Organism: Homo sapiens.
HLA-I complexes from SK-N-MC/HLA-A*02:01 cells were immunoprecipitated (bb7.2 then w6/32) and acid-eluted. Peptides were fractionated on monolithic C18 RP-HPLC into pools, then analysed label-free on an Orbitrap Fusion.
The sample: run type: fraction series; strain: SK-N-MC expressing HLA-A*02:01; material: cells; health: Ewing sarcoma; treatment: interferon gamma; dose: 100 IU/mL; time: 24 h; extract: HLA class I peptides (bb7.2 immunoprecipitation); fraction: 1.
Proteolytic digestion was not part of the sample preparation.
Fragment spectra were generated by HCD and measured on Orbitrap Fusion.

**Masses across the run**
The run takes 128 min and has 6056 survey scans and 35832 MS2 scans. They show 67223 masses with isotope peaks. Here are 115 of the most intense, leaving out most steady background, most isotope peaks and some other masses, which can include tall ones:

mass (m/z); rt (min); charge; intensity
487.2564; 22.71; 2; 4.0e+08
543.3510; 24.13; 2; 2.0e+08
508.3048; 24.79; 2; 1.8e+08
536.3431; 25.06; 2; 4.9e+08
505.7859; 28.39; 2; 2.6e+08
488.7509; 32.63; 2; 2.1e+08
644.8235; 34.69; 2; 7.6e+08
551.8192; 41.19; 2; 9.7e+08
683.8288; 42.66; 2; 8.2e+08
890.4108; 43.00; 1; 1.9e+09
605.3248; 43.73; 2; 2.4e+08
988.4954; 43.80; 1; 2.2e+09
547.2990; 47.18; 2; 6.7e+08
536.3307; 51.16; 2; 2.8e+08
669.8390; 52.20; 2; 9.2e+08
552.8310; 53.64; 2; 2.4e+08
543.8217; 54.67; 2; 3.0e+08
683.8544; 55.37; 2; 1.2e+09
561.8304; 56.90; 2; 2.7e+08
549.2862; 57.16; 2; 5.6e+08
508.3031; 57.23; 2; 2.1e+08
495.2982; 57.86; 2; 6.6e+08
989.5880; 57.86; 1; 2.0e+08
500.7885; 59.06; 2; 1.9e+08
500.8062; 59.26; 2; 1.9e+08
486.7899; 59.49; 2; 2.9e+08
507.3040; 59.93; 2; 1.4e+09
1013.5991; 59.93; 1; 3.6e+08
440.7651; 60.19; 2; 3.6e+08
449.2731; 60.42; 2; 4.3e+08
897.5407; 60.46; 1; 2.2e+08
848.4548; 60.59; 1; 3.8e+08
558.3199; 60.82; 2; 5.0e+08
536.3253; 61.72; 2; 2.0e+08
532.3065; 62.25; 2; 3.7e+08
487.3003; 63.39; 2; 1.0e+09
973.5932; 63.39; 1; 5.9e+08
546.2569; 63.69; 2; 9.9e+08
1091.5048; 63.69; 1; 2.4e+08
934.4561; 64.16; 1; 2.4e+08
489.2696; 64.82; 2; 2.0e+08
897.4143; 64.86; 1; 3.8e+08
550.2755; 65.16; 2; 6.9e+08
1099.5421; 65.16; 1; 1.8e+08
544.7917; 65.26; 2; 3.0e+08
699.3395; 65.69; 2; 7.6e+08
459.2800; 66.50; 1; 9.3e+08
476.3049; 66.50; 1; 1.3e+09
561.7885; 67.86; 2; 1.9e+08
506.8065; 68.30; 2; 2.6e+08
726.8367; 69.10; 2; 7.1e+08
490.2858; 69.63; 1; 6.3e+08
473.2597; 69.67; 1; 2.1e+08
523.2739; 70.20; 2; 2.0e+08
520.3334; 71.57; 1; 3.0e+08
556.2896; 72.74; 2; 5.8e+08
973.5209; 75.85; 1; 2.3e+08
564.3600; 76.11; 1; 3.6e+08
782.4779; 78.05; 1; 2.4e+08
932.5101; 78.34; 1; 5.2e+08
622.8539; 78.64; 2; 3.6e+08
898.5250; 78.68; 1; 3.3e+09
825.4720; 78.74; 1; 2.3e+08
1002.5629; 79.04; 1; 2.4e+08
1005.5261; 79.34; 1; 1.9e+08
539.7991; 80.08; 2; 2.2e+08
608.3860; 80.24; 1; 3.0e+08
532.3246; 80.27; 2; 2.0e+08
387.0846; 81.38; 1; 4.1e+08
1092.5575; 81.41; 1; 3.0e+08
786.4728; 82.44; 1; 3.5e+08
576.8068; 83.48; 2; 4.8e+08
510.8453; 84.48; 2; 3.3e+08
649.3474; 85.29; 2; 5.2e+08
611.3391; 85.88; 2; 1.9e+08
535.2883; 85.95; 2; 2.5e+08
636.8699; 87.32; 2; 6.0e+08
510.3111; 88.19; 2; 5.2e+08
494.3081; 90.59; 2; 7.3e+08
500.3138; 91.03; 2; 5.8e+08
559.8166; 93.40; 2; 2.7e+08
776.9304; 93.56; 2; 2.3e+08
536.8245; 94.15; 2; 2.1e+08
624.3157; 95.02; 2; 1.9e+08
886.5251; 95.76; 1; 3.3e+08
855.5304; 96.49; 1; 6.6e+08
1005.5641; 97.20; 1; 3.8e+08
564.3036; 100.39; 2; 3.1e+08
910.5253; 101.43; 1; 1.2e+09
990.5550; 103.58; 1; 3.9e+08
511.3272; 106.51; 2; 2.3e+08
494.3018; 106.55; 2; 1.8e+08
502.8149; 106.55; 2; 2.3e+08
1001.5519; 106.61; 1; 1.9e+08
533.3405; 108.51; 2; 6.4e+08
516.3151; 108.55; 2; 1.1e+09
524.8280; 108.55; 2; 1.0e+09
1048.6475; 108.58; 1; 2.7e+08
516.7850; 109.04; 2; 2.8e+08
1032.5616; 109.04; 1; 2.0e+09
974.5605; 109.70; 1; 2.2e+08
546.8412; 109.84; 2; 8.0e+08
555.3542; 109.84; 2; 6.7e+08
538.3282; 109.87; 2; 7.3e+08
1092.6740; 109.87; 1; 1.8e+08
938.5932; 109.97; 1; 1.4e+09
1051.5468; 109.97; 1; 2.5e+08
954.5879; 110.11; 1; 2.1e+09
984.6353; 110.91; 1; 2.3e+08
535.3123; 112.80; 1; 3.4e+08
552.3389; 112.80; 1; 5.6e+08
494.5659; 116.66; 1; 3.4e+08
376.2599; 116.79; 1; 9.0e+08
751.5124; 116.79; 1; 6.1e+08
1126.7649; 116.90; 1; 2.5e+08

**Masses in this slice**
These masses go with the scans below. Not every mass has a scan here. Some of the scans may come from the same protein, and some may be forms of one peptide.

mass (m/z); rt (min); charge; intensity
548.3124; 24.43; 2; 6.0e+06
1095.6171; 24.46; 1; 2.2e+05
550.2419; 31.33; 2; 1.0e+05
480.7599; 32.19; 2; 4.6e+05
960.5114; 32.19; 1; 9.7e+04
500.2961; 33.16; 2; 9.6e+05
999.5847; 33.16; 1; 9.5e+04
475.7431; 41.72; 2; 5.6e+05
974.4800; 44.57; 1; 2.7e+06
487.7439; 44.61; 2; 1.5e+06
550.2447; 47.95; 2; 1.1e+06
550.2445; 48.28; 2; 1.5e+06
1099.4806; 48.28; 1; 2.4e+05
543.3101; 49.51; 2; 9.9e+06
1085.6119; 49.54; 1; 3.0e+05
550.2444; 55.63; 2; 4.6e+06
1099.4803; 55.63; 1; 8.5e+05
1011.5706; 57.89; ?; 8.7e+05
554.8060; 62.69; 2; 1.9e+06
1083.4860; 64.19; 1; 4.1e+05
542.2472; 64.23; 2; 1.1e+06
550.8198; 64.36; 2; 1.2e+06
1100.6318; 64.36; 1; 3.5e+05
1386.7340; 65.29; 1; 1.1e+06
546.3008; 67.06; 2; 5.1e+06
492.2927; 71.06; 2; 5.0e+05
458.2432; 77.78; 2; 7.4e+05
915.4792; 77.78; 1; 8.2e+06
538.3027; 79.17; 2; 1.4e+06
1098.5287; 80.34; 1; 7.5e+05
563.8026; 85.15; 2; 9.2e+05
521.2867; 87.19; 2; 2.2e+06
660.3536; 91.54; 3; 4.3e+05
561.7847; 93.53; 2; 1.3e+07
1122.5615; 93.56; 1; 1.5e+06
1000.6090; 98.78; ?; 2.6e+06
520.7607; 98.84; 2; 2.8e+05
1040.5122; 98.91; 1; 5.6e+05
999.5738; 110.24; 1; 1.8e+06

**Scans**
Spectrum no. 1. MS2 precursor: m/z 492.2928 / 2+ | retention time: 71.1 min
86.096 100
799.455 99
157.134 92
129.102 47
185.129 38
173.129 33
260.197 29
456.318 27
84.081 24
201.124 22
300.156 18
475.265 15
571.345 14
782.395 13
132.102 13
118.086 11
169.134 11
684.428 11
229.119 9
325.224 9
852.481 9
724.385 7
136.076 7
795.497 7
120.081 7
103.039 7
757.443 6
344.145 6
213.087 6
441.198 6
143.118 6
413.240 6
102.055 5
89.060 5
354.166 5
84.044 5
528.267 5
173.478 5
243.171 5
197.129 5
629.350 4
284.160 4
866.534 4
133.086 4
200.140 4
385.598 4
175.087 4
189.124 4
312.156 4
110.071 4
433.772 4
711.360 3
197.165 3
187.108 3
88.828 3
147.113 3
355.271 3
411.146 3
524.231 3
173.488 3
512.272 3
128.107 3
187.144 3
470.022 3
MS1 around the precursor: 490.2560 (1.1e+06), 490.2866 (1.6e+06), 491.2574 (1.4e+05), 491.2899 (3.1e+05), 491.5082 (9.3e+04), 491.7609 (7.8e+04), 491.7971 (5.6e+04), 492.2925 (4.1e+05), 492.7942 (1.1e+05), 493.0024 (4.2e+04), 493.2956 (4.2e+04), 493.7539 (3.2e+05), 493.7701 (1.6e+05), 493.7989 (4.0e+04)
Potential peptides:
1) AIDIDPVKI, 0.99
Protein: Trimethylguanosine synthase (TGS1, Q96RS0)
Annotated peaks: 84.081 imm K-NH3, 86.096 imm L/I, 132.102 y1, 157.134 a2, 169.134 int. PV-CO, 185.129 b2, 197.129 int. PV, 201.124 int. ID-CO, 213.087 int. DP, 229.119 int. ID, 243.171 y2-NH3, 260.197 y2, 300.156 b3, 312.156 int. DPV, 325.224 int. PVK, 344.145 int. DID, 413.240 b4, 441.198 int. DIDP, 456.318 y4, 528.267 b5, 571.345 y5, 684.428 y6, 724.385 b7, 799.455 y7, 852.481 b8

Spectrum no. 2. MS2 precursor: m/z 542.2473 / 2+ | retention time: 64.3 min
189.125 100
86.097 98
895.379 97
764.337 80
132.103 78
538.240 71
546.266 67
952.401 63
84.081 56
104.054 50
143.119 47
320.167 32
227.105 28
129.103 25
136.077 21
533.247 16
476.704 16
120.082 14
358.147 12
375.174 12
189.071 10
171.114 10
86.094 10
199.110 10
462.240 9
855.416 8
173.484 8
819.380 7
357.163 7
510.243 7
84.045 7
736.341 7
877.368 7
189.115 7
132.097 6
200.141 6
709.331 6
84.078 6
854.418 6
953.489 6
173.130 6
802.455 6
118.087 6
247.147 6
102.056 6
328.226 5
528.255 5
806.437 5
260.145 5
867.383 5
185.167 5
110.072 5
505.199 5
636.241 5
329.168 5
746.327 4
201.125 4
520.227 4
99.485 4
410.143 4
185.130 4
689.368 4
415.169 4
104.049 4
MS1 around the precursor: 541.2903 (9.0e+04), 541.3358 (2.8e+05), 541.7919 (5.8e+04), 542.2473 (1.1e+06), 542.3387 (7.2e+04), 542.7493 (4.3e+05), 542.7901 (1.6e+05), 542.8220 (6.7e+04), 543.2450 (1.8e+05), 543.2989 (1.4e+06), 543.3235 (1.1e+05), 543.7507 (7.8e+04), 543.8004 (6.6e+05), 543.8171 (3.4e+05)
Potential peptides:
1) KMDYPEMGL, 0.99
Protein: Caspase-3 (CASP3, P42574)
Annotated peaks: 84.045 imm E-H2O, 84.081 imm K-NH3, 86.097 imm L/I, 102.056 imm E, 104.054 imm M, 132.103 y1, 136.077 imm Y, 171.114 y2-H2O, 189.071 int. MG, 189.125 y2, 199.110 int. PE-CO, 227.105 int. PE, 260.145 b2, 320.167 y3, 357.163 b3-H2O, 358.147 b3-NH3, 375.174 b3, 410.143 int. MDY, 415.169 int. PEMG, 476.704 b8 2+, 505.199 int. DYPE, 510.243 a4, 520.227 b4-H2O, 528.255 y5-H2O, 533.247 precursor-H2O 2+, 538.240 b4, 546.266 y5, 709.331 y6, 736.341 a6, 746.327 b6-H2O, 764.337 b6, 867.383 a7, 877.368 b7-H2O, 895.379 b7, 952.401 b8

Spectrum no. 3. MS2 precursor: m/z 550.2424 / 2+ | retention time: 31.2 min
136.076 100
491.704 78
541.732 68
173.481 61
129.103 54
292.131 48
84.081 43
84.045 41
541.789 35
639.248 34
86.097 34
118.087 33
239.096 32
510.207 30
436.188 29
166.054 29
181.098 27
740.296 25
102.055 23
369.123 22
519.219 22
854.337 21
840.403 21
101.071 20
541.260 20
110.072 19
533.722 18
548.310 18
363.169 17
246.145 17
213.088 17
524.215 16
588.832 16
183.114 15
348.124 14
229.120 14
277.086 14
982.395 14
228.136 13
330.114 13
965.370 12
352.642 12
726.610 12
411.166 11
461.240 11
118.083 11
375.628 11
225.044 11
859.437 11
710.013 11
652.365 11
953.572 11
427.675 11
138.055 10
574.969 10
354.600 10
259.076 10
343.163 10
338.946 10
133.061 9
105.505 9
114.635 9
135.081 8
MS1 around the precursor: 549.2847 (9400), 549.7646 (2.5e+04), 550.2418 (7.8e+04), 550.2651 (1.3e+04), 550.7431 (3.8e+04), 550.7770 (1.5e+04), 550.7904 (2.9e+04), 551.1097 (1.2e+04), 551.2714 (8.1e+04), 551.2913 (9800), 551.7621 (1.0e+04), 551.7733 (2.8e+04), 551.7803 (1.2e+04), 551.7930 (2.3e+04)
Potential peptides:
1) YQAM[+15.9949]ETNQV, 0.99
Protein: Lamina-associated polypeptide 2, isoforms beta/gamma (TMPO, P42167)
Annotated peaks: 84.045 imm E-H2O, 101.071 imm Q, 102.055 imm E, 118.087 y1, 136.076 imm Y, 228.136 y2-H2O, 229.120 y2-NH3, 246.145 y2, 292.131 b2, 330.114 int. AM[+15.9949]E-H2O, 343.163 y3-NH3, 348.124 int. AM[+15.9949]E, 363.169 b3, 461.240 y4, 510.207 b4, 541.732 precursor-NH3 2+, 639.248 b5, 740.296 b6, 854.337 b7, 965.370 b8-NH3, 982.395 b8

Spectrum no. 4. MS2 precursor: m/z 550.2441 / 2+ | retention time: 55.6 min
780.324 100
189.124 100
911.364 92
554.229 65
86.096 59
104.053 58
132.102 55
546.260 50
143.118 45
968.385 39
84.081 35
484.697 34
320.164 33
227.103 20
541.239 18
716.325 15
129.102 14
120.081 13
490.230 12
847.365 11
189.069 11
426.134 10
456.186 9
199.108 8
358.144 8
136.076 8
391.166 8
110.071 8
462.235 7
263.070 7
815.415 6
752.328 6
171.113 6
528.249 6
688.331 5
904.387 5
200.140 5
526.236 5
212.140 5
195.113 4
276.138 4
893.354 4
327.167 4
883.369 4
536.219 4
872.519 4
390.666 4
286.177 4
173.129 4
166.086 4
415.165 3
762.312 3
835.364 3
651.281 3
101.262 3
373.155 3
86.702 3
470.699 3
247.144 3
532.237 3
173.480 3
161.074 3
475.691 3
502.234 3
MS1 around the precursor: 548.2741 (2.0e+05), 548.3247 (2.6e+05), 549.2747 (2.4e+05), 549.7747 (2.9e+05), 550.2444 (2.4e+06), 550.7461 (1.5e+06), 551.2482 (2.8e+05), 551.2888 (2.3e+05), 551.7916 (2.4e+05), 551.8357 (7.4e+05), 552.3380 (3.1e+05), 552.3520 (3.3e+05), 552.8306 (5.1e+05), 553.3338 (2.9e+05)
Compared with scan 2, this peptide measures about 15.99 Da heavier. The peaks in common include scan 2's y1, y2, y3 and y5. Moved by the same mass: scan 2's b2 to 276.138, b3 to 391.166, b4 to 554.229, b6 to 780.324, b7 to 911.364.
Potential peptides:
1) KM[+15.9949]DYPEMGL, 0.99
Protein: Caspase-3 (CASP3, P42574)
Annotated peaks: 84.081 imm K-NH3, 86.096 imm L/I, 104.053 imm M, 132.102 y1, 136.076 imm Y, 161.074 int. MG-CO, 171.113 y2-H2O, 189.069 int. MG, 189.124 y2, 199.108 int. PE-CO, 212.140 b2-CH4SO, 227.103 int. PE, 263.070 int. M[+15.9949]D, 276.138 b2, 320.164 y3, 327.167 b3-CH4SO, 358.144 int. PEM, 373.155 b3-H2O, 390.666 b6 2+, 391.166 b3, 415.165 int. PEMG, 426.134 int. M[+15.9949]DY, 456.186 b7 2+, 475.691 b8-H2O 2+, 484.697 b8 2+, 490.230 b4-CH4SO, 526.236 a4, 528.249 y5-H2O, 536.219 b4-H2O, 541.239 precursor-H2O 2+, 546.260 y5, 554.229 b4, 651.281 b5, 716.325 b6-CH4SO, 752.328 a6, 762.312 b6-H2O, 780.324 b6, 847.365 b7-CH4SO, 883.369 a7, 893.354 b7-H2O, 904.387 b8-CH4SO, 911.364 b7, 968.385 b8

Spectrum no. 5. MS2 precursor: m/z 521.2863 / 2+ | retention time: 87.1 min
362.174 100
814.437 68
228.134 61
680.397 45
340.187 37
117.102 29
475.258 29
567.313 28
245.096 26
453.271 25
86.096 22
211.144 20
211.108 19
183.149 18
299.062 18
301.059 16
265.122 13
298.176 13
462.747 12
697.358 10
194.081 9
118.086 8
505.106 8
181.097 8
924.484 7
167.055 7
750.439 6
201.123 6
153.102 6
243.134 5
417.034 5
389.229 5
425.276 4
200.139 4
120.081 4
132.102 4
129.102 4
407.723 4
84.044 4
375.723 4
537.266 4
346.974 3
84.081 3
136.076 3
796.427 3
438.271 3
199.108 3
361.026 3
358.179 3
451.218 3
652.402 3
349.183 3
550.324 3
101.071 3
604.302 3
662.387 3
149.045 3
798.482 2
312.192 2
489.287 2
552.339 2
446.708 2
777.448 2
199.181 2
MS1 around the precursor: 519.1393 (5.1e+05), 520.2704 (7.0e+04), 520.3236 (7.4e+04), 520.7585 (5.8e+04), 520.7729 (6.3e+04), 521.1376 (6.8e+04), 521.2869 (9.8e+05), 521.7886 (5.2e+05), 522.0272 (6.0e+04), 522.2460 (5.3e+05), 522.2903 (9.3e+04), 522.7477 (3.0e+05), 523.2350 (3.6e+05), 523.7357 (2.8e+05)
Potential peptides:
1) VQPLELPM[+15.9949]V, 0.99
Protein: Interferon-induced 35 kDa protein (IFI35, P80217)
Annotated peaks: 84.044 imm E-H2O, 86.096 imm L/I, 101.071 imm Q, 118.086 y1, 183.149 int. PL-CO, 200.139 a2, 201.123 y2-CH4SO, 211.108 b2-NH3, 211.144 int. PL, 228.134 b2, 243.134 int. LE, 245.096 int. PM[+15.9949], 265.122 y2, 298.176 y3-CH4SO, 340.187 int. PLE, 358.179 int. LPM[+15.9949], 362.174 y3, 438.271 b4, 453.271 int. PLEL, 475.258 y4, 489.287 precursor-CH4SO 2+, 550.324 int. PLELP, 567.313 b5, 604.302 y5, 652.402 a6, 662.387 b6-H2O, 680.397 b6, 697.358 int. PLELPM[+15.9949], 750.439 y7-CH4SO, 777.448 b7, 796.427 y7-H2O, 814.437 y7, 924.484 b8

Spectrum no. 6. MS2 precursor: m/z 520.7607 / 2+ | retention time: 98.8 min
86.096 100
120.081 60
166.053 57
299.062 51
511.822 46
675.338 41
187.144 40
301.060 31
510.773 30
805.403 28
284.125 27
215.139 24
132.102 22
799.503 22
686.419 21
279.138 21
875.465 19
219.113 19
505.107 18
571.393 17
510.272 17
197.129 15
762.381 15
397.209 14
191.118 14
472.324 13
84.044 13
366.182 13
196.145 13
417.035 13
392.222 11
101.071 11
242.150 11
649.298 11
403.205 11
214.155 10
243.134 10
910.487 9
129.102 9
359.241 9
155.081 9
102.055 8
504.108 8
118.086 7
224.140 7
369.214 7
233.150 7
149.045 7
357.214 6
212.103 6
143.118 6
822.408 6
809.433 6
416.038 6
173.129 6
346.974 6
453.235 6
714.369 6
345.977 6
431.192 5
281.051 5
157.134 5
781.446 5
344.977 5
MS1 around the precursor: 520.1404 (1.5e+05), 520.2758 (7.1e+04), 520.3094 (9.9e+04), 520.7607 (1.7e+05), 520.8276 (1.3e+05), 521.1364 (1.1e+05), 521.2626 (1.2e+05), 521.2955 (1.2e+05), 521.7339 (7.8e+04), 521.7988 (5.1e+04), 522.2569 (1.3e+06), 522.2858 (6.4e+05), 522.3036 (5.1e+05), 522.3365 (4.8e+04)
Potential peptides:
1) FAFPGEILM[+15.9949], 0.99
Protein: Excitatory amino acid transporter 3 (SLC1A1, P43005)
Annotated peaks: 84.044 imm E-H2O, 86.096 imm L/I, 102.055 imm E, 120.081 imm F, 166.053 y1, 191.118 a2, 215.139 y2-CH4SO, 219.113 b2, 279.138 y2, 284.125 int. PGE, 366.182 b3, 392.222 y3, 397.209 int. PGEI, 431.192 int. FPGE, 649.298 b6, 675.338 y6, 762.381 b7, 822.408 y7, 875.465 b8
Likely co-fragmented peptide: QLLDVLARL (2+), giving 132.102 y1, 242.150 b2, 359.241 y3, 472.324 y4, 571.393 y5, 686.419 y6, 799.503 y7

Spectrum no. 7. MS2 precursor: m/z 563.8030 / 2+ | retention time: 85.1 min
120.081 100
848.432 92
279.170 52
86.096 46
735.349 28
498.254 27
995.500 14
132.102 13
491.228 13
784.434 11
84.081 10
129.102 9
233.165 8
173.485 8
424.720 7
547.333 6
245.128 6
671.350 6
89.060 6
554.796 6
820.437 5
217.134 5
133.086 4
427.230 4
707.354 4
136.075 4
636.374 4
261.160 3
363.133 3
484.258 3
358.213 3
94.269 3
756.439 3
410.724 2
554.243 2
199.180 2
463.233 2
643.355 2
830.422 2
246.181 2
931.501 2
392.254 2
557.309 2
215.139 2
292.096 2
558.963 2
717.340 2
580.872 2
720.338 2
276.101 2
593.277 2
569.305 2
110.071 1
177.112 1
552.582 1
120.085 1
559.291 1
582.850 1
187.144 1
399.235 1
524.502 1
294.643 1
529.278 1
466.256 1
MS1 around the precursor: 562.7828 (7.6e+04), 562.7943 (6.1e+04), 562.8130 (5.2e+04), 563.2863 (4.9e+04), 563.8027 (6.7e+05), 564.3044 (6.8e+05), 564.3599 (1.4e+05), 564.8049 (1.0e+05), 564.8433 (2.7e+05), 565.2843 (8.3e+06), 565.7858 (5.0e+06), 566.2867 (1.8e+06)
Potential peptides:
1) KSM[+15.9949]GAPFIFI, 0.99
Protein: Ribitol-5-phosphate xylosyltransferase 1 (RXYLT1, Q9Y2B1)
Annotated peaks: 84.081 imm K-NH3, 86.096 imm L/I, 120.081 imm F, 132.102 y1, 217.134 int. PF-CO, 245.128 int. PF, 261.160 y2-H2O, 276.101 int. M[+15.9949]GA, 279.170 y2, 292.096 int. SM[+15.9949]G, 294.643 b6 2+, 358.213 int. PFI, 363.133 int. SM[+15.9949]GA, 392.254 y3, 424.720 b8 2+, 427.230 b5-CH4SO, 463.233 a5, 491.228 b5, 498.254 b9 2+, 554.796 precursor-H2O 2+, 636.374 y5, 671.350 b7-CH4SO, 707.354 a7, 717.340 b7-H2O, 735.349 b7, 784.434 b8-CH4SO, 820.437 a8, 830.422 b8-H2O, 848.432 b8, 931.501 b9-CH4SO, 995.500 b9

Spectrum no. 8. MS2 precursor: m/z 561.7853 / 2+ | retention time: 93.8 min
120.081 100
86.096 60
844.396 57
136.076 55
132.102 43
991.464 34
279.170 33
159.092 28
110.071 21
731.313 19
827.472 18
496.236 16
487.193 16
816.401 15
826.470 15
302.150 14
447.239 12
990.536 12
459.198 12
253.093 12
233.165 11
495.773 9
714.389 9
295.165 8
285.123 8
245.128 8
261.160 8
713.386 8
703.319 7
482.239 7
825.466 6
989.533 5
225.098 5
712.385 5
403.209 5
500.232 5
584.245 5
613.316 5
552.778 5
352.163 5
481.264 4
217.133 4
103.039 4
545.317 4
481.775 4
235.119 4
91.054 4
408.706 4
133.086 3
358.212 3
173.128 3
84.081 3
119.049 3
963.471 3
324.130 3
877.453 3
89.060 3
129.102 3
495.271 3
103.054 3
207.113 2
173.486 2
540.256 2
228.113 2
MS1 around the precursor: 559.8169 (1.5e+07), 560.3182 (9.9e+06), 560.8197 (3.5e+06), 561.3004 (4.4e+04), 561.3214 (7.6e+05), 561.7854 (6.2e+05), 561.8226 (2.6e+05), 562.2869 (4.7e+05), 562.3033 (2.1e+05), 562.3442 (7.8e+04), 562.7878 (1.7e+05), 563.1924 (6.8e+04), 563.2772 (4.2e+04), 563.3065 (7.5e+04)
Potential peptides:
1) YADHPFIFL, 0.99
Protein: Serpin H1 (SERPINH1, P50454)
Annotated peaks: 86.096 imm L/I, 110.071 imm H, 120.081 imm F, 132.102 y1, 136.076 imm Y, 207.113 a2, 217.133 int. PF-CO, 225.098 int. DH-CO, 235.119 int. HP, 245.128 int. PF, 253.093 int. DH, 261.160 y2-H2O, 279.170 y2, 324.130 int. ADH, 358.212 int. PFI, 459.198 a4, 487.193 b4, 495.271 int. HPFI, 496.236 b8 2+, 552.778 precursor-H2O 2+, 584.245 b5, 703.319 a6, 731.313 b6, 816.401 a7, 844.396 b7, 963.471 a8, 991.464 b8

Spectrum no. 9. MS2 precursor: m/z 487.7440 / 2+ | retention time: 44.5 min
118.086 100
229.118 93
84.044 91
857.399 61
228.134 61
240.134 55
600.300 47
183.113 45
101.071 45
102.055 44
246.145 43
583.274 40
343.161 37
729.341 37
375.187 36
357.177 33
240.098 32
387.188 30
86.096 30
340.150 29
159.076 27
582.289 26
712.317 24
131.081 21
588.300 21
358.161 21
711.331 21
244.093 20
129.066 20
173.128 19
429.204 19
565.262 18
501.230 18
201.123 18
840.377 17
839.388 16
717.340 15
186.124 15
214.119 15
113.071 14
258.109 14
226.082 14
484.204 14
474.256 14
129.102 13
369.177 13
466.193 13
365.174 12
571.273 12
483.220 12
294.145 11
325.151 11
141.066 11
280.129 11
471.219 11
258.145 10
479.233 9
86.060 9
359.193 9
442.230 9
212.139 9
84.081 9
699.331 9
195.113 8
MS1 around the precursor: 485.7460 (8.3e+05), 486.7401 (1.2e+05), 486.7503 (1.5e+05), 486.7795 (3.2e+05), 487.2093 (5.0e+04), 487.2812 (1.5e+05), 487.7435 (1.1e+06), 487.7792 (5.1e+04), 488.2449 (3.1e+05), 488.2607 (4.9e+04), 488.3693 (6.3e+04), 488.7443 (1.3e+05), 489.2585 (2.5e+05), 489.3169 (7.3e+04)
Potential peptides:
1) GTVENVEQV, 0.99
Protein: Insulin-like growth factor 2 mRNA-binding protein 2 (IGF2BP2, Q9Y6M1)
Annotated peaks: 84.044 imm E-H2O, 101.071 imm Q, 102.055 imm E, 118.086 y1, 131.081 a2, 141.066 b2-H2O, 159.076 b2, 173.128 int. TV-CO, 183.113 int. TV-H2O, 186.124 int. NV-CO, 201.123 int. TV, 214.119 int. NV, 226.082 int. EN-H2O, 228.134 y2-H2O, 229.118 y2-NH3, 240.098 int. EQ-H2O, 240.134 b3-H2O, 244.093 int. EN, 246.145 y2, 258.109 int. EQ, 258.145 b3, 325.151 int. VEN-H2O, 343.161 int. VEN, 357.177 y3-H2O, 358.161 y3-NH3, 359.193 a4, 369.177 b4-H2O, 375.187 y3, 387.188 b4, 442.230 int. VENV, 471.219 int. NVEQ, 474.256 y4, 479.233 precursor-NH3 2+, 483.220 b5-H2O, 484.204 b5-NH3, 501.230 b5, 571.273 y5-NH3, 582.289 b6-H2O, 583.274 b6-NH3, 588.300 y5, 600.300 b6, 699.331 y6-H2O, 711.331 b7-H2O, 712.317 b7-NH3, 717.340 y6, 729.341 b7, 839.388 b8-H2O, 840.377 b8-NH3, 857.399 b8

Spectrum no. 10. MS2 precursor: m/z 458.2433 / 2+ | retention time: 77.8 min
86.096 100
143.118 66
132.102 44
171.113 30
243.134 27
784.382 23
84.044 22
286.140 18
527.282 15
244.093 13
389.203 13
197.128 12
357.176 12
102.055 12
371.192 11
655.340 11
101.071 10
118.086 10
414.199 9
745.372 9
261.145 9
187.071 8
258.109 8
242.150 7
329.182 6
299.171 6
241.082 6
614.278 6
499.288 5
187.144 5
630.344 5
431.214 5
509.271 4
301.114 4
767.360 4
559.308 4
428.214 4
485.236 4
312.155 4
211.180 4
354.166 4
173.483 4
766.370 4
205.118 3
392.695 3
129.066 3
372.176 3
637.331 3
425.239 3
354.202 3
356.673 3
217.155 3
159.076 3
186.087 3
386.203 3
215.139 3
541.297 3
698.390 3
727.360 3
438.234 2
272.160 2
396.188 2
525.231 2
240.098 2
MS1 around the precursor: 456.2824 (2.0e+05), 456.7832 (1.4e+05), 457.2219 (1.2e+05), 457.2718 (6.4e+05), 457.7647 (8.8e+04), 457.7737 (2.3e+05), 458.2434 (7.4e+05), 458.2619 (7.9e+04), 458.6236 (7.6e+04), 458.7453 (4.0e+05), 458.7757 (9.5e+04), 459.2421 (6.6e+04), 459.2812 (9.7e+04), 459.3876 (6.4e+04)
Potential peptides:
1) GLDAGLQEL, 0.99
Protein: F-box/LRR-repeat protein 12 (FBXL12, Q9NXK8)
Annotated peaks: 84.044 imm E-H2O, 86.096 imm L/I, 101.071 imm Q, 102.055 imm E, 129.066 int. AG, 132.102 y1, 143.118 a2, 159.076 int. DA-CO, 171.113 b2, 187.071 int. DA, 240.098 int. QE-H2O, 242.150 int. LQ, 243.134 y2-H2O, 244.093 int. DAG, 258.109 int. QE, 261.145 y2, 286.140 b3, 299.171 int. GLQ, 329.182 a4, 357.176 b4, 371.192 y3-H2O, 372.176 y3-NH3, 386.203 a5, 389.203 y3, 396.188 b5-H2O, 414.199 b5, 428.214 int. GLQE, 499.288 a6, 509.271 b6-H2O, 527.282 b6, 541.297 y5-H2O, 559.308 y5, 630.344 y6, 637.331 b7-H2O, 655.340 b7, 727.360 y7-H2O, 745.372 y7, 766.370 b8-H2O, 767.360 b8-NH3, 784.382 b8

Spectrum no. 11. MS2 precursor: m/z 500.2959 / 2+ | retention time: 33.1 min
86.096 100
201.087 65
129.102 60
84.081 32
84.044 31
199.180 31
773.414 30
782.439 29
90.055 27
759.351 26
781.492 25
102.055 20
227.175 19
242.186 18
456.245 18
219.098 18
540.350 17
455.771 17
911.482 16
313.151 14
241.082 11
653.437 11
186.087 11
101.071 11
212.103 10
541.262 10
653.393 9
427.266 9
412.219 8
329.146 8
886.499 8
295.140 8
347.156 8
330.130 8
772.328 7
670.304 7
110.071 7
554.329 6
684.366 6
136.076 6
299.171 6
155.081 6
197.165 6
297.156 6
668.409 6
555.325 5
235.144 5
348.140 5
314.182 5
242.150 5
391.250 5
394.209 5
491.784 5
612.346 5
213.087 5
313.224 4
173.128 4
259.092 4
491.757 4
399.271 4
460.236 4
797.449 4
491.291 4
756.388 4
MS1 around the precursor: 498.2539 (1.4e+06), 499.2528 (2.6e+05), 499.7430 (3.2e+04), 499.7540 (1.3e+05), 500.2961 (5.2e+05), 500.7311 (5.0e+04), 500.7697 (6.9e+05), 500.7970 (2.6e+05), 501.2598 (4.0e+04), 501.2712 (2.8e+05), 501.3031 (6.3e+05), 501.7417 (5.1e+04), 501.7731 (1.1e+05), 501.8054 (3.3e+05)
Potential peptides:
1) ILKGQIQEA, 0.95
Protein: Glucose-induced degradation protein 8 homolog (GID8, Q9NWU2)
Annotated peaks: 84.044 imm E-H2O, 84.081 imm K-NH3, 86.096 imm L/I, 90.055 y1, 101.071 imm Q, 102.055 imm E, 186.087 int. GQ, 199.180 a2, 201.087 y2-H2O, 219.098 y2, 227.175 b2, 242.150 int. QI, 299.171 int. GQI, 314.182 int. KGQ, 329.146 y3-H2O, 330.130 y3-NH3, 347.156 y3, 391.250 b7 2+, 427.266 int. LKGQ, 455.771 b8 2+, 460.236 y4, 491.291 precursor-H2O 2+, 491.784 precursor-NH3 2+, 540.350 b5, 653.437 b6, 756.388 y7-NH3, 773.414 y7, 781.492 b7, 886.499 y8
Likely co-fragmented peptide: KIPNTVEEA (2+), giving 242.186 b2, 348.140 y3, 554.329 b5, 653.393 b6, 759.351 y7, 782.439 b7, 911.482 b8

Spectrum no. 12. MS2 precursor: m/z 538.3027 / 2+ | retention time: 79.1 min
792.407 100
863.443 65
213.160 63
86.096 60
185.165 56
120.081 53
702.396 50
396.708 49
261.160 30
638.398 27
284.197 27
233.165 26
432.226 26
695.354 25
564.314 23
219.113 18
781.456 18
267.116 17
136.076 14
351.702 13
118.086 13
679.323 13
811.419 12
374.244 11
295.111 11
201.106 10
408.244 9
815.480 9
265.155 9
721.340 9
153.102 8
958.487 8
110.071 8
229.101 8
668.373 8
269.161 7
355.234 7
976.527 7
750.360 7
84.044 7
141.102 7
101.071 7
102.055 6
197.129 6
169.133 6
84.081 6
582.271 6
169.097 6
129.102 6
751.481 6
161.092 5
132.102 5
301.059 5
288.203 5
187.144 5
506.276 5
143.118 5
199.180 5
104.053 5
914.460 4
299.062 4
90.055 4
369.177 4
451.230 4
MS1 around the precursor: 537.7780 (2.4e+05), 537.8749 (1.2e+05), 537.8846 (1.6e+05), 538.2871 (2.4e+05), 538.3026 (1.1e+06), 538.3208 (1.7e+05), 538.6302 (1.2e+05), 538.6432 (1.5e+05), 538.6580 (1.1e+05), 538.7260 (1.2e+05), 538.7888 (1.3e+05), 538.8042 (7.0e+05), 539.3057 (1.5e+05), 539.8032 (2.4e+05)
Potential peptides:
1) VLAPMFERL, 0.99
Protein: LIM domain kinase 2 (LIMK2, P53671)
Annotated peaks: 84.044 imm E-H2O, 86.096 imm L/I, 102.055 imm E, 104.053 imm M, 120.081 imm F, 132.102 y1, 141.102 int. AP-CO, 169.097 int. AP, 185.165 a2, 201.106 int. PM-CO, 213.160 b2, 229.101 int. PM, 284.197 b3, 288.203 y2, 396.708 y6 2+, 432.226 y7 2+, 564.314 y4, 695.354 y5, 792.407 y6, 863.443 y7, 976.527 y8

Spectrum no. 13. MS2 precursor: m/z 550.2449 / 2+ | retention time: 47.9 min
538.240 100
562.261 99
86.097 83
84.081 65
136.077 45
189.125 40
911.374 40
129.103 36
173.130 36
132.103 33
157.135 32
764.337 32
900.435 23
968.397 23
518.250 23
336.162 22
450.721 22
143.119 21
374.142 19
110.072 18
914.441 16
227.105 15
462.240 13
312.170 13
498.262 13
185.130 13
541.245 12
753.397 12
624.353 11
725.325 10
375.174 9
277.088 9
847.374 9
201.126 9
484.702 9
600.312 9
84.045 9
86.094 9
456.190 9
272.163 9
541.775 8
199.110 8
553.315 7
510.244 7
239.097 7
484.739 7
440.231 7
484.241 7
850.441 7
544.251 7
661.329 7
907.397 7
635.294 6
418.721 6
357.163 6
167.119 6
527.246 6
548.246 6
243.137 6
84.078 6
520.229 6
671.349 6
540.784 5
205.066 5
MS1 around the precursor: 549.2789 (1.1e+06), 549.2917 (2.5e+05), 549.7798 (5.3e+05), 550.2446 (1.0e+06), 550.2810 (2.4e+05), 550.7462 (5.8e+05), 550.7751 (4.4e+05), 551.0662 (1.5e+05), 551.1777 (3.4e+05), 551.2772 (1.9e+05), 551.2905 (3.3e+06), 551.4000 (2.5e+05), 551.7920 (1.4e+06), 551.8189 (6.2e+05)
The same precursor as scan 4, but 8 min earlier. A modification may sit on another residue here, which would move the fragments between the two sites. The peaks in common include scan 4's b7, b7 2+, b8, b8 2+, y1 and y2.
Potential peptides:
1) KMDYPEM[+15.9949]GL, 0.99
Protein: Caspase-3 (CASP3, P42574)
Annotated peaks: 84.045 imm E-H2O, 84.081 imm K-NH3, 86.097 imm L/I, 132.103 y1, 136.077 imm Y, 189.125 y2, 199.110 int. PE-CO, 205.066 int. M[+15.9949]G, 227.105 int. PE, 272.163 y3-CH4SO, 277.088 int. EM[+15.9949], 336.162 y3, 357.163 b3-H2O, 374.142 int. PEM[+15.9949], 375.174 b3, 456.190 b7 2+, 484.702 b8 2+, 498.262 y5-CH4SO, 510.244 a4, 518.250 precursor-CH4SO 2+, 520.229 b4-H2O, 538.240 b4, 541.245 precursor-H2O 2+, 544.251 y5-H2O, 562.261 y5, 635.294 b5, 661.329 y6-CH4SO, 725.325 y6, 764.337 b6, 847.374 b7-CH4SO, 907.397 y8-CH4SO, 911.374 b7, 968.397 b8

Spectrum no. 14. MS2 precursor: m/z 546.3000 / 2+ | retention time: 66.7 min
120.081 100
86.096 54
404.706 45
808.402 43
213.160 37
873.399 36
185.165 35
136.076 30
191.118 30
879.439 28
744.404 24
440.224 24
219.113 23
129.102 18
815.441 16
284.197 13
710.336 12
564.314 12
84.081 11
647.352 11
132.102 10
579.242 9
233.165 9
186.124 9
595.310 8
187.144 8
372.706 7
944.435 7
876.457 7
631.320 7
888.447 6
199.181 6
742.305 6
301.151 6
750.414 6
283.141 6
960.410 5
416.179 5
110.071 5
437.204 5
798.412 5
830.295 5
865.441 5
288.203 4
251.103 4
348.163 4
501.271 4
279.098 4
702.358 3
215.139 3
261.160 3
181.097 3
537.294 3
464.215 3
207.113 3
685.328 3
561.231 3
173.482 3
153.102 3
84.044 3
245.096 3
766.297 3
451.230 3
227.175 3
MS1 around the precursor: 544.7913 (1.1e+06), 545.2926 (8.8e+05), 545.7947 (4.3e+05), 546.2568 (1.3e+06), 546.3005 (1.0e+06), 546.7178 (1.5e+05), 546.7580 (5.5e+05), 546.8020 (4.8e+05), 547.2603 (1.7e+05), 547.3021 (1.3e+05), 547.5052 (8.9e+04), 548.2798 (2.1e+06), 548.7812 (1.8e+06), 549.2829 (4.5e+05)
Against scan 12, this peptide measures about 15.99 Da heavier. The peaks in common include that scan's b2, b3, y1, y2 and y4. Shifted by that mass, divided by the ion's charge: that scan's y6 to 808.402, y6 2+ to 404.706, y7 to 879.439, y7 2+ to 440.224.
Potential peptides:
1) VLAPM[+15.9949]FERL, 0.98
Protein: LIM domain kinase 2 (LIMK2, P53671)
Annotated peaks: 84.044 imm E-H2O, 86.096 imm L/I, 120.081 imm F, 132.102 y1, 185.165 a2, 213.160 b2, 245.096 int. PM[+15.9949], 284.197 b3, 288.203 y2, 372.706 y6-CH4SO 2+, 404.706 y6 2+, 440.224 y7 2+, 537.294 precursor-H2O 2+, 564.314 y4, 647.352 y5-CH4SO, 744.404 y6-CH4SO, 808.402 y6, 815.441 y7-CH4SO, 879.439 y7
Likely co-fragmented peptide: FAYDGKDYL (2+), giving 219.113 b2, 595.310 y5, 710.336 y6, 873.399 y7, 944.435 y8, 960.410 b8

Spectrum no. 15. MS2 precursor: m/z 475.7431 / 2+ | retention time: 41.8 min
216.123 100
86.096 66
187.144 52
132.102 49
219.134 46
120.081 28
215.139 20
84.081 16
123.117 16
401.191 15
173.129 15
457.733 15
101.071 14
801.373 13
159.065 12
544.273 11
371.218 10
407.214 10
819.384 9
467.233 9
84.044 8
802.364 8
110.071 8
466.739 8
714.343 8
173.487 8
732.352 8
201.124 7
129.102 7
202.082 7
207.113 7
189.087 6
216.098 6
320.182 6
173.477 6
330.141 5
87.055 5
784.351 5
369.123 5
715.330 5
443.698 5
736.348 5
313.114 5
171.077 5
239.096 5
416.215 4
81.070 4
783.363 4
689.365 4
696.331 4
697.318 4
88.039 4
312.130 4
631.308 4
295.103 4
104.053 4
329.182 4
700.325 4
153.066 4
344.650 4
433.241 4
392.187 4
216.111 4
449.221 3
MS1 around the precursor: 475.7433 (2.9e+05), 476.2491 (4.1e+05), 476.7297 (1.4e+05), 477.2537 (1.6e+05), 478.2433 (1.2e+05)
Potential peptides:
1) TLNSQSTSL, 0.99
Protein: Girdin (CCDC88A, Q3V6T2)
Annotated peaks: 84.044 imm Q-NH3, 86.096 imm L/I, 87.055 imm N, 101.071 imm Q, 132.102 y1, 171.077 int. ST-H2O, 187.144 a2, 189.087 int. ST, 201.124 y2-H2O, 202.082 int. NS, 215.139 b2, 216.098 int. SQ, 219.134 y2, 312.130 int. NSQ-H2O, 320.182 y3, 329.182 b3, 330.141 int. NSQ, 407.214 y4, 416.215 b4, 466.739 precursor-H2O 2+, 467.233 precursor-NH3 2+, 544.273 b5, 631.308 b6, 714.343 b7-H2O, 715.330 b7-NH3, 732.352 b7, 736.348 y7, 801.373 b8-H2O, 802.364 b8-NH3, 819.384 b8

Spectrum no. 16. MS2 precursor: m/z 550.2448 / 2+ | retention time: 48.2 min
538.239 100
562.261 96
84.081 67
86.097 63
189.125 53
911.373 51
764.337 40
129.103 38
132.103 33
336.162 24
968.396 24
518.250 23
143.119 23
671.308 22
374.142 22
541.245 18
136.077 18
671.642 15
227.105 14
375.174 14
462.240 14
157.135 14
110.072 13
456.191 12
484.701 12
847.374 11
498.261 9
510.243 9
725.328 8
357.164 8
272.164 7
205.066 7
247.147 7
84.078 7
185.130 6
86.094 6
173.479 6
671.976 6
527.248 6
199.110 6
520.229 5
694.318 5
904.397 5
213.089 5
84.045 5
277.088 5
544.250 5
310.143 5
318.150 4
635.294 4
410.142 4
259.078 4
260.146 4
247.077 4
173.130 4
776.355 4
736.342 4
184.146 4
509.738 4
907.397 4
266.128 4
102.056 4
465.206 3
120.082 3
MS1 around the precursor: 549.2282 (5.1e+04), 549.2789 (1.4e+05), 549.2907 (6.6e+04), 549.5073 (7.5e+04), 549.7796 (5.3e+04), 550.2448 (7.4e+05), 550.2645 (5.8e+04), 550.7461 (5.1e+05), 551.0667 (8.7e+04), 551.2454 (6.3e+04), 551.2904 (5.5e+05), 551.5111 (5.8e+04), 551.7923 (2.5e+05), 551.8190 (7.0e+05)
Same precursor as scan 13 and at about the same time. Recurring here: scan 13's b7 2+, b8, b8 2+, y1, y2, y3, y5 and y6.
Potential peptides:
1) KMDYPEM[+15.9949]GL, 0.99
Protein: Caspase-3 (CASP3, P42574)
Annotated peaks: 84.045 imm E-H2O, 84.081 imm K-NH3, 86.097 imm L/I, 102.056 imm E, 132.103 y1, 136.077 imm Y, 189.125 y2, 199.110 int. PE-CO, 205.066 int. M[+15.9949]G, 227.105 int. PE, 247.077 int. MD, 259.078 int. EM[+15.9949]-H2O, 260.146 b2, 272.164 y3-CH4SO, 277.088 int. EM[+15.9949], 318.150 b5 2+, 336.162 y3, 357.164 b3-H2O, 374.142 int. PEM[+15.9949], 375.174 b3, 410.142 int. MDY, 456.191 b7 2+, 465.206 y4, 484.701 b8 2+, 498.261 y5-CH4SO, 510.243 a4, 518.250 precursor-CH4SO 2+, 520.229 b4-H2O, 538.239 b4, 541.245 precursor-H2O 2+, 544.250 y5-H2O, 562.261 y5, 635.294 b5, 725.328 y6, 736.342 a6, 764.337 b6, 776.355 y7-CH4SO, 847.374 b7-CH4SO, 904.397 b8-CH4SO, 907.397 y8-CH4SO, 911.373 b7, 968.396 b8

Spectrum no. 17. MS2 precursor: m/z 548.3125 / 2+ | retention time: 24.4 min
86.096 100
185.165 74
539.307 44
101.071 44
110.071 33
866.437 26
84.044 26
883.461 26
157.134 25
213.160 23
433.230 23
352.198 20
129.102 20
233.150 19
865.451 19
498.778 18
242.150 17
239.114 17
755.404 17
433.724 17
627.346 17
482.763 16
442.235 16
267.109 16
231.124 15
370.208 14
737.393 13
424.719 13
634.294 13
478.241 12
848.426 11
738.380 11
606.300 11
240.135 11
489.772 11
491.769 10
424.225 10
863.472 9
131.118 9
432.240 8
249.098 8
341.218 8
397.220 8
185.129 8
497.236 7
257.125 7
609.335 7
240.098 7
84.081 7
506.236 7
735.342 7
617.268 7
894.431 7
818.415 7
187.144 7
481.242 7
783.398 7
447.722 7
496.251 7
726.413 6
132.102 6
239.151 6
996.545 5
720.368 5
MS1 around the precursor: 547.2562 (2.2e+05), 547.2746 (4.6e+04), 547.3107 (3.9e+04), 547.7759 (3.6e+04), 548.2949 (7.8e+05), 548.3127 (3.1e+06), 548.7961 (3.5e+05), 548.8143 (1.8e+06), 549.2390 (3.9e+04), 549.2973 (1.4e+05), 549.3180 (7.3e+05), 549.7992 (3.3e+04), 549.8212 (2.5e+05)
Potential peptides:
1) VLQQKEHTI, 0.99
Protein: Interferon-induced 35 kDa protein (IFI35, P80217)
Annotated peaks: 84.044 imm E-H2O, 84.081 imm K-NH3, 86.096 imm L/I, 101.071 imm Q, 110.071 imm H, 132.102 y1, 185.165 a2, 213.160 b2, 233.150 y2, 239.114 int. HT, 242.150 int. LQ, 249.098 int. EH-H2O, 257.125 int. QQ, 267.109 int. EH, 341.218 b3, 352.198 y3-H2O, 370.208 y3, 432.240 b7 2+, 433.230 y7-H2O 2+, 433.724 y7-NH3 2+, 442.235 y7 2+, 481.242 y4-H2O, 482.763 b8 2+, 489.772 y8-H2O 2+, 496.251 int. KEHT, 498.778 y8 2+, 539.307 precursor-H2O 2+, 609.335 y5-H2O, 627.346 y5, 726.413 b6, 737.393 y6-H2O, 738.380 y6-NH3, 755.404 y6, 863.472 b7, 865.451 y7-H2O, 866.437 y7-NH3, 883.461 y7, 996.545 y8

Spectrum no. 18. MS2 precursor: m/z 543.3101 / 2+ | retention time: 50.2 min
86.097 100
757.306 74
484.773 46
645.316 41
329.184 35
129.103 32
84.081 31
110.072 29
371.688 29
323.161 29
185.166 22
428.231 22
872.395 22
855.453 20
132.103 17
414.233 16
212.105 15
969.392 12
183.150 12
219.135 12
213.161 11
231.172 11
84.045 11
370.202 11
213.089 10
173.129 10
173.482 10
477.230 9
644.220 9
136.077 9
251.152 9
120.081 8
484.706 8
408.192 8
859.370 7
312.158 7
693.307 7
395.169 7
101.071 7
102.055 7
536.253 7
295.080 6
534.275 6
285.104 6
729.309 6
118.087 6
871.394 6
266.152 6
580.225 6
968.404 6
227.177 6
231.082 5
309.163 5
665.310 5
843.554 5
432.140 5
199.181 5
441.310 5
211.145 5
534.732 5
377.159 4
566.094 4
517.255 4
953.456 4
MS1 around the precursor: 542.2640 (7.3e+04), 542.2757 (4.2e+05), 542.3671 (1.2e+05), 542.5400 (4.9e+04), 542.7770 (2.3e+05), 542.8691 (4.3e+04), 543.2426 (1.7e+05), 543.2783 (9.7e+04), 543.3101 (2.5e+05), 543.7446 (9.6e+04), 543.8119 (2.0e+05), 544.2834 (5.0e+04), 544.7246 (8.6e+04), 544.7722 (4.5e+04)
Potential peptides:
1) HLHEQPLLV, 0.99
Protein: E3 ubiquitin-protein ligase TRIM38 (TRIM38, O00635)
Annotated peaks: 84.045 imm E-H2O, 86.097 imm L/I, 101.071 imm Q, 102.055 imm E, 110.072 imm H, 118.087 y1, 213.161 y2-H2O, 231.172 y2, 251.152 b2, 323.161 b5 2+, 370.202 b3-H2O, 371.688 b6 2+, 377.159 int. HEQ-H2O, 395.169 int. HEQ, 428.231 b7 2+, 441.310 y4, 484.773 b8 2+, 517.255 b4, 645.316 b5, 855.453 b7

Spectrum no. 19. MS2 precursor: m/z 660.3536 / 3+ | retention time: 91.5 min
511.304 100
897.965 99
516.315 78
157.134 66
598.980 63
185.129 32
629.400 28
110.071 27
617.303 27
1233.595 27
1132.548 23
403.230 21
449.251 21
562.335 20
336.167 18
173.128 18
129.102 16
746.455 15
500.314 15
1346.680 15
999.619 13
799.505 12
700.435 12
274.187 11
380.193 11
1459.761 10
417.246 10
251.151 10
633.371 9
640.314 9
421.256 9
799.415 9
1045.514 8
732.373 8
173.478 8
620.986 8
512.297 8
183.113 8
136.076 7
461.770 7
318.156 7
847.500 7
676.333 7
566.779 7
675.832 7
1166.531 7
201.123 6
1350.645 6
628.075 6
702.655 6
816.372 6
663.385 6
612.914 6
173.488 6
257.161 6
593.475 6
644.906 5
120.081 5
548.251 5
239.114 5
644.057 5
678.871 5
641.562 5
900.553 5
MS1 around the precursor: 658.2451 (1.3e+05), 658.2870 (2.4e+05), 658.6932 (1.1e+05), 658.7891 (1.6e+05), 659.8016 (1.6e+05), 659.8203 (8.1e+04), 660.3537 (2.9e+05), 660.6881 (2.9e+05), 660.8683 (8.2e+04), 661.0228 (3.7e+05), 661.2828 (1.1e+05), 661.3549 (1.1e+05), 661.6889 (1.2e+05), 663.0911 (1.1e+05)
Potential peptides: unassigned

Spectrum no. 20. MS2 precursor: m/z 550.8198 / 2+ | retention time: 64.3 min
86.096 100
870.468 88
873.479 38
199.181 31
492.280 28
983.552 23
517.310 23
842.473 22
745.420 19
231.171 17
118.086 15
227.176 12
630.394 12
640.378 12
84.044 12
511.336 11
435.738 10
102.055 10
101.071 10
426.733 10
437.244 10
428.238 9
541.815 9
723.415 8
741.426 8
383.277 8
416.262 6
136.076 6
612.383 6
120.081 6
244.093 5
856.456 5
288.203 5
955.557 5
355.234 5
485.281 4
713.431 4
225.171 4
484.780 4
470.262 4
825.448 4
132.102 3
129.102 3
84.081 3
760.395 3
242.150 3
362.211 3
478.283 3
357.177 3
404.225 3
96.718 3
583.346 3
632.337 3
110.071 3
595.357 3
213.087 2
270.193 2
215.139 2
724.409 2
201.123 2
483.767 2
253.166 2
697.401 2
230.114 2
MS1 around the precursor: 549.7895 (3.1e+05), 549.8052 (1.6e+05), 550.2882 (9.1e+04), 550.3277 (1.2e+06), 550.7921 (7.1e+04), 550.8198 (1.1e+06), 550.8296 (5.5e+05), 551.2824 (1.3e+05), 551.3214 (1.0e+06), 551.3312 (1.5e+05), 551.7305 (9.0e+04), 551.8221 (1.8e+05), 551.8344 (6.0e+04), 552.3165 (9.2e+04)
Potential peptides:
1) RLLQETELV, 0.99
Protein: Receptor tyrosine-protein kinase erbB-2 (ERBB2, P04626)
Annotated peaks: 84.044 imm E-H2O, 86.096 imm L/I, 101.071 imm Q, 102.055 imm E, 118.086 y1, 199.181 int. LL-CO, 227.176 int. LL, 231.171 y2, 242.150 int. LQ, 253.166 b2-NH3, 270.193 b2, 355.234 int. LLQ, 362.211 b6-H2O 2+, 383.277 b3, 426.733 b7-H2O 2+, 435.738 b7 2+, 483.767 b8-NH3 2+, 492.280 b8 2+, 511.336 b4, 541.815 precursor-H2O 2+, 612.383 a5, 640.378 b5, 713.431 a6, 723.415 b6-H2O, 741.426 b6, 842.473 a7, 870.468 b7, 955.557 a8, 983.552 b8

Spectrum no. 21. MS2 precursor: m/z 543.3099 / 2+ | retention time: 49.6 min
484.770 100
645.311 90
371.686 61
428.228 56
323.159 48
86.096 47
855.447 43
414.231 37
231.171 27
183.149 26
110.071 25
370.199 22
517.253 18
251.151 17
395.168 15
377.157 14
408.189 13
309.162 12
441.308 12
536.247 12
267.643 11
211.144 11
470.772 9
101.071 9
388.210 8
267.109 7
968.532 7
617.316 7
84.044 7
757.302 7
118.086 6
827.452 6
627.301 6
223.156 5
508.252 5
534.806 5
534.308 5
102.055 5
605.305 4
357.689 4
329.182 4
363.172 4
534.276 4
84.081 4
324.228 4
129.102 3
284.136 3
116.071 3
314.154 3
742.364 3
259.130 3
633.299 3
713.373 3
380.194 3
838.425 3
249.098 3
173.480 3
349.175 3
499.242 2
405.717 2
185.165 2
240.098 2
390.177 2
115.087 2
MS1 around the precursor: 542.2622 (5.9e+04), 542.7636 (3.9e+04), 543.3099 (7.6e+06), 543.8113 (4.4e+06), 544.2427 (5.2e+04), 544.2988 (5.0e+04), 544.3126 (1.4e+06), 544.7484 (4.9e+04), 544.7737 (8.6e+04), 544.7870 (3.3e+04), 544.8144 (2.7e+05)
Same precursor as scan 18. Recurring here: scan 18's b5 2+, b6 2+, b7, b7 2+, b8 2+, y1, y2 and y4.
Potential peptides:
1) HLHEQPLLV, 0.99
Protein: E3 ubiquitin-protein ligase TRIM38 (TRIM38, O00635)
Annotated peaks: 84.044 imm E-H2O, 86.096 imm L/I, 101.071 imm Q, 102.055 imm E, 110.071 imm H, 118.086 y1, 183.149 int. PL-CO, 211.144 int. PL, 223.156 a2, 231.171 y2, 249.098 int. HE-H2O, 251.151 b2, 259.130 b4 2+, 267.109 int. HE, 314.154 b5-H2O 2+, 323.159 b5 2+, 324.228 int. PLL, 363.172 b6-NH3 2+, 370.199 b3-H2O, 371.686 b6 2+, 377.157 int. HEQ-H2O, 380.194 int. LHE, 388.210 b3, 395.168 int. HEQ, 428.228 b7 2+, 441.308 y4, 484.770 b8 2+, 499.242 b4-H2O, 508.252 int. LHEQ, 517.253 b4, 534.308 precursor-H2O 2+, 534.806 precursor-H2O 2+ isotope, 617.316 a5, 627.301 b5-H2O, 645.311 b5, 742.364 b6, 827.452 a7, 838.425 b7-NH3, 855.447 b7, 968.532 b8

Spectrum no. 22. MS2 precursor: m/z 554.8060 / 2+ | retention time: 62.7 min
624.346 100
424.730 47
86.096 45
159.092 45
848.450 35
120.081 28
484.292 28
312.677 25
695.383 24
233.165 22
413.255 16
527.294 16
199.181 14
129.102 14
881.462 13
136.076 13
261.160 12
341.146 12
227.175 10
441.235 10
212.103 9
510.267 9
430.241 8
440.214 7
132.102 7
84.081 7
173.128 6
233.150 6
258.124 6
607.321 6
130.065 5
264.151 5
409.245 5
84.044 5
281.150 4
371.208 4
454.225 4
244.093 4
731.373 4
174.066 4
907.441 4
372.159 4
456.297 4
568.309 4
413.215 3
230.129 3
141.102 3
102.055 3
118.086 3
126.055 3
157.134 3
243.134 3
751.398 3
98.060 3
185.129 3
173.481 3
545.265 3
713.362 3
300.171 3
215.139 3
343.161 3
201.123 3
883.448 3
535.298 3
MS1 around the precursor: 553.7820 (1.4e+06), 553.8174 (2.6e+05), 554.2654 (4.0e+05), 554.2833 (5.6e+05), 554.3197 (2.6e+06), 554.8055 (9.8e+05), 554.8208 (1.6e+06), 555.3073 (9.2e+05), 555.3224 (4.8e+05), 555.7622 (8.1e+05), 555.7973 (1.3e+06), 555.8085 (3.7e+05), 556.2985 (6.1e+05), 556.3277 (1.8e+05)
Potential peptides:
1) FLPNEVKYV, 0.99
Protein: FRAS1-related extracellular matrix protein 1 (FREM1, Q5H8C1)
Annotated peaks: 84.044 imm E-H2O, 84.081 imm K-NH3, 86.096 imm L/I, 102.055 imm E, 118.086 y1, 120.081 imm F, 136.076 imm Y, 233.165 a2, 261.160 b2, 281.150 y2, 341.146 int. PNE, 343.161 int. NEV, 409.245 y3, 424.730 y7 2+, 440.214 int. PNEV, 568.309 int. PNEVK, 731.373 int. PNEVKY, 751.398 y6, 848.450 y7

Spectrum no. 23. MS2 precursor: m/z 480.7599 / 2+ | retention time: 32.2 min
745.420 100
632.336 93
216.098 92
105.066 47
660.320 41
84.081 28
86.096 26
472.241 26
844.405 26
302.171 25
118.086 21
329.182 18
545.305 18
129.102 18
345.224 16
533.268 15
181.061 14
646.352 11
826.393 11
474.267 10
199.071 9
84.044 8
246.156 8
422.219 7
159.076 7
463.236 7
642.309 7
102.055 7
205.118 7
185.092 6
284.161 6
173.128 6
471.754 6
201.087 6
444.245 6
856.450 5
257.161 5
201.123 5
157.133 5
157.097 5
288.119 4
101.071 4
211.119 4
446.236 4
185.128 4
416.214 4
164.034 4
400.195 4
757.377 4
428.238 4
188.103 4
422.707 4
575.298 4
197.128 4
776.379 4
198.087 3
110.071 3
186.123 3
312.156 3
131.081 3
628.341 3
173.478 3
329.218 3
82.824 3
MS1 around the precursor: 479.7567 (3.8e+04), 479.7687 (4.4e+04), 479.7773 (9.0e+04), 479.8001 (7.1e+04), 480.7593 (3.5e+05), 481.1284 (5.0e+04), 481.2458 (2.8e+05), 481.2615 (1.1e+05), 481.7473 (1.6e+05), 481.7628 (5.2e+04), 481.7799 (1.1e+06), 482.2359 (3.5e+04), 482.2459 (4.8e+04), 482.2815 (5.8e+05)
Potential peptides:
1) SQISAEARV, 0.99
Protein: Girdin (CCDC88A, Q3V6T2)
Annotated peaks: 84.044 imm E-H2O, 86.096 imm L/I, 101.071 imm Q, 102.055 imm E, 118.086 y1, 131.081 int. SA-CO, 159.076 int. SA, 173.128 int. IS-CO, 188.103 a2, 198.087 b2-H2O, 199.071 b2-NH3, 201.087 int. AE, 201.123 int. IS, 216.098 b2, 257.161 y2-NH3, 288.119 int. SAE, 312.156 b3-NH3, 329.182 b3, 345.224 y3, 416.214 b4, 422.219 b8 2+, 428.238 y8-H2O 2+, 471.754 precursor-H2O 2+, 472.241 precursor-NH3 2+, 474.267 y4, 545.305 y5, 632.336 y6, 745.420 y7, 856.450 y8-NH3

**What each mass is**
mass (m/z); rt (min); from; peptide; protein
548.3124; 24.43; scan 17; VLQQKEHTI; IFI35
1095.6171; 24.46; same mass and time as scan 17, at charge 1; VLQQKEHTI; IFI35
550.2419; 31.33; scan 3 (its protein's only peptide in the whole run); YQAM[+15.9949]ETNQV; TMPO (rests on one peptide)
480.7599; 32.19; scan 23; SQISAEARV; CCDC88A
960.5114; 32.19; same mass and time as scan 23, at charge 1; SQISAEARV; CCDC88A
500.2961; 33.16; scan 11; ILKGQIQEA; GID8
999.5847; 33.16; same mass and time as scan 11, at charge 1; ILKGQIQEA; GID8
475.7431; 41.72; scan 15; TLNSQSTSL; CCDC88A
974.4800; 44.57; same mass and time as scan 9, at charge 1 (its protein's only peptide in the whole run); GTVENVEQV; IGF2BP2 (rests on one peptide)
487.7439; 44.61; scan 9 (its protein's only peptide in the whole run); GTVENVEQV; IGF2BP2 (rests on one peptide)
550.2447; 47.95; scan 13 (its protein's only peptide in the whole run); KMDYPEM[+15.9949]GL; CASP3 (rests on one peptide)
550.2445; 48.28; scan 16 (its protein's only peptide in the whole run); KMDYPEM[+15.9949]GL; CASP3 (rests on one peptide)
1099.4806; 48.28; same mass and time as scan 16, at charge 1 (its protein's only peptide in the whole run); KMDYPEM[+15.9949]GL; CASP3 (rests on one peptide)
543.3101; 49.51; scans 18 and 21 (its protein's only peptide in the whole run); HLHEQPLLV; TRIM38 (rests on one peptide)
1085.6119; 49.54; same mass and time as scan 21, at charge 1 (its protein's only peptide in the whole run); HLHEQPLLV; TRIM38 (rests on one peptide)
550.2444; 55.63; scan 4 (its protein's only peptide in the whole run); KM[+15.9949]DYPEMGL; CASP3 (rests on one peptide)
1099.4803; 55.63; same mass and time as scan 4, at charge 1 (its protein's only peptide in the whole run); KM[+15.9949]DYPEMGL; CASP3 (rests on one peptide)
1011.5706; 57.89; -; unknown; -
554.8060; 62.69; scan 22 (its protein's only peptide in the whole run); FLPNEVKYV; FREM1 (rests on one peptide)
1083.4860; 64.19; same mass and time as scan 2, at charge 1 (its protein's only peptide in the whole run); KMDYPEMGL; CASP3 (rests on one peptide)
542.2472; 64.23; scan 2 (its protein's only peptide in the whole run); KMDYPEMGL; CASP3 (rests on one peptide)
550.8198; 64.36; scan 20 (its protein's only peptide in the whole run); RLLQETELV; ERBB2 (rests on one peptide)
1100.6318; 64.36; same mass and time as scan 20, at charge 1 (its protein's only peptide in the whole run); RLLQETELV; ERBB2 (rests on one peptide)
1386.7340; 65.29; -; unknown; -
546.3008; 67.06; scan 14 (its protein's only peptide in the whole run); VLAPM[+15.9949]FERL; LIMK2 (rests on one peptide)
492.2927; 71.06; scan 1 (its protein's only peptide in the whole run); AIDIDPVKI; TGS1 (rests on one peptide)
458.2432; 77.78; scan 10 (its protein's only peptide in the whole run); GLDAGLQEL; FBXL12 (rests on one peptide)
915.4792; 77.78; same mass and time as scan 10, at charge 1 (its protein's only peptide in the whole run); GLDAGLQEL; FBXL12 (rests on one peptide)
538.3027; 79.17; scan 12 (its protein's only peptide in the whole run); VLAPMFERL; LIMK2 (rests on one peptide)
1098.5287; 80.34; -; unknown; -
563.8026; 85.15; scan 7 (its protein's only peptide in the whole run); KSM[+15.9949]GAPFIFI; RXYLT1 (rests on one peptide)
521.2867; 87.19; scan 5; VQPLELPM[+15.9949]V; IFI35
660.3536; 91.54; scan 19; unknown; -
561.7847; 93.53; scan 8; YADHPFIFL; SERPINH1
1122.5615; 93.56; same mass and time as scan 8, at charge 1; YADHPFIFL; SERPINH1
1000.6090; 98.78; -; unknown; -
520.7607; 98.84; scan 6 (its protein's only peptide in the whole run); FAFPGEILM[+15.9949]; SLC1A1 (rests on one peptide)
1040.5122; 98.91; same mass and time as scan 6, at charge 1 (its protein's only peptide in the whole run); FAFPGEILM[+15.9949]; SLC1A1 (rests on one peptide)
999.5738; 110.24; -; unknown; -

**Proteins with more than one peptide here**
- Scans 5 and 17: 2 peptides of Interferon-induced 35 kDa protein (IFI35, P80217). These scans cover residues 94-102 and 113-121 of its 286 residues.
- Scans 15 and 23: 2 peptides of Girdin (CCDC88A, Q3V6T2). These scans cover residues 574-582 and 1113-1121 of its 1871 residues.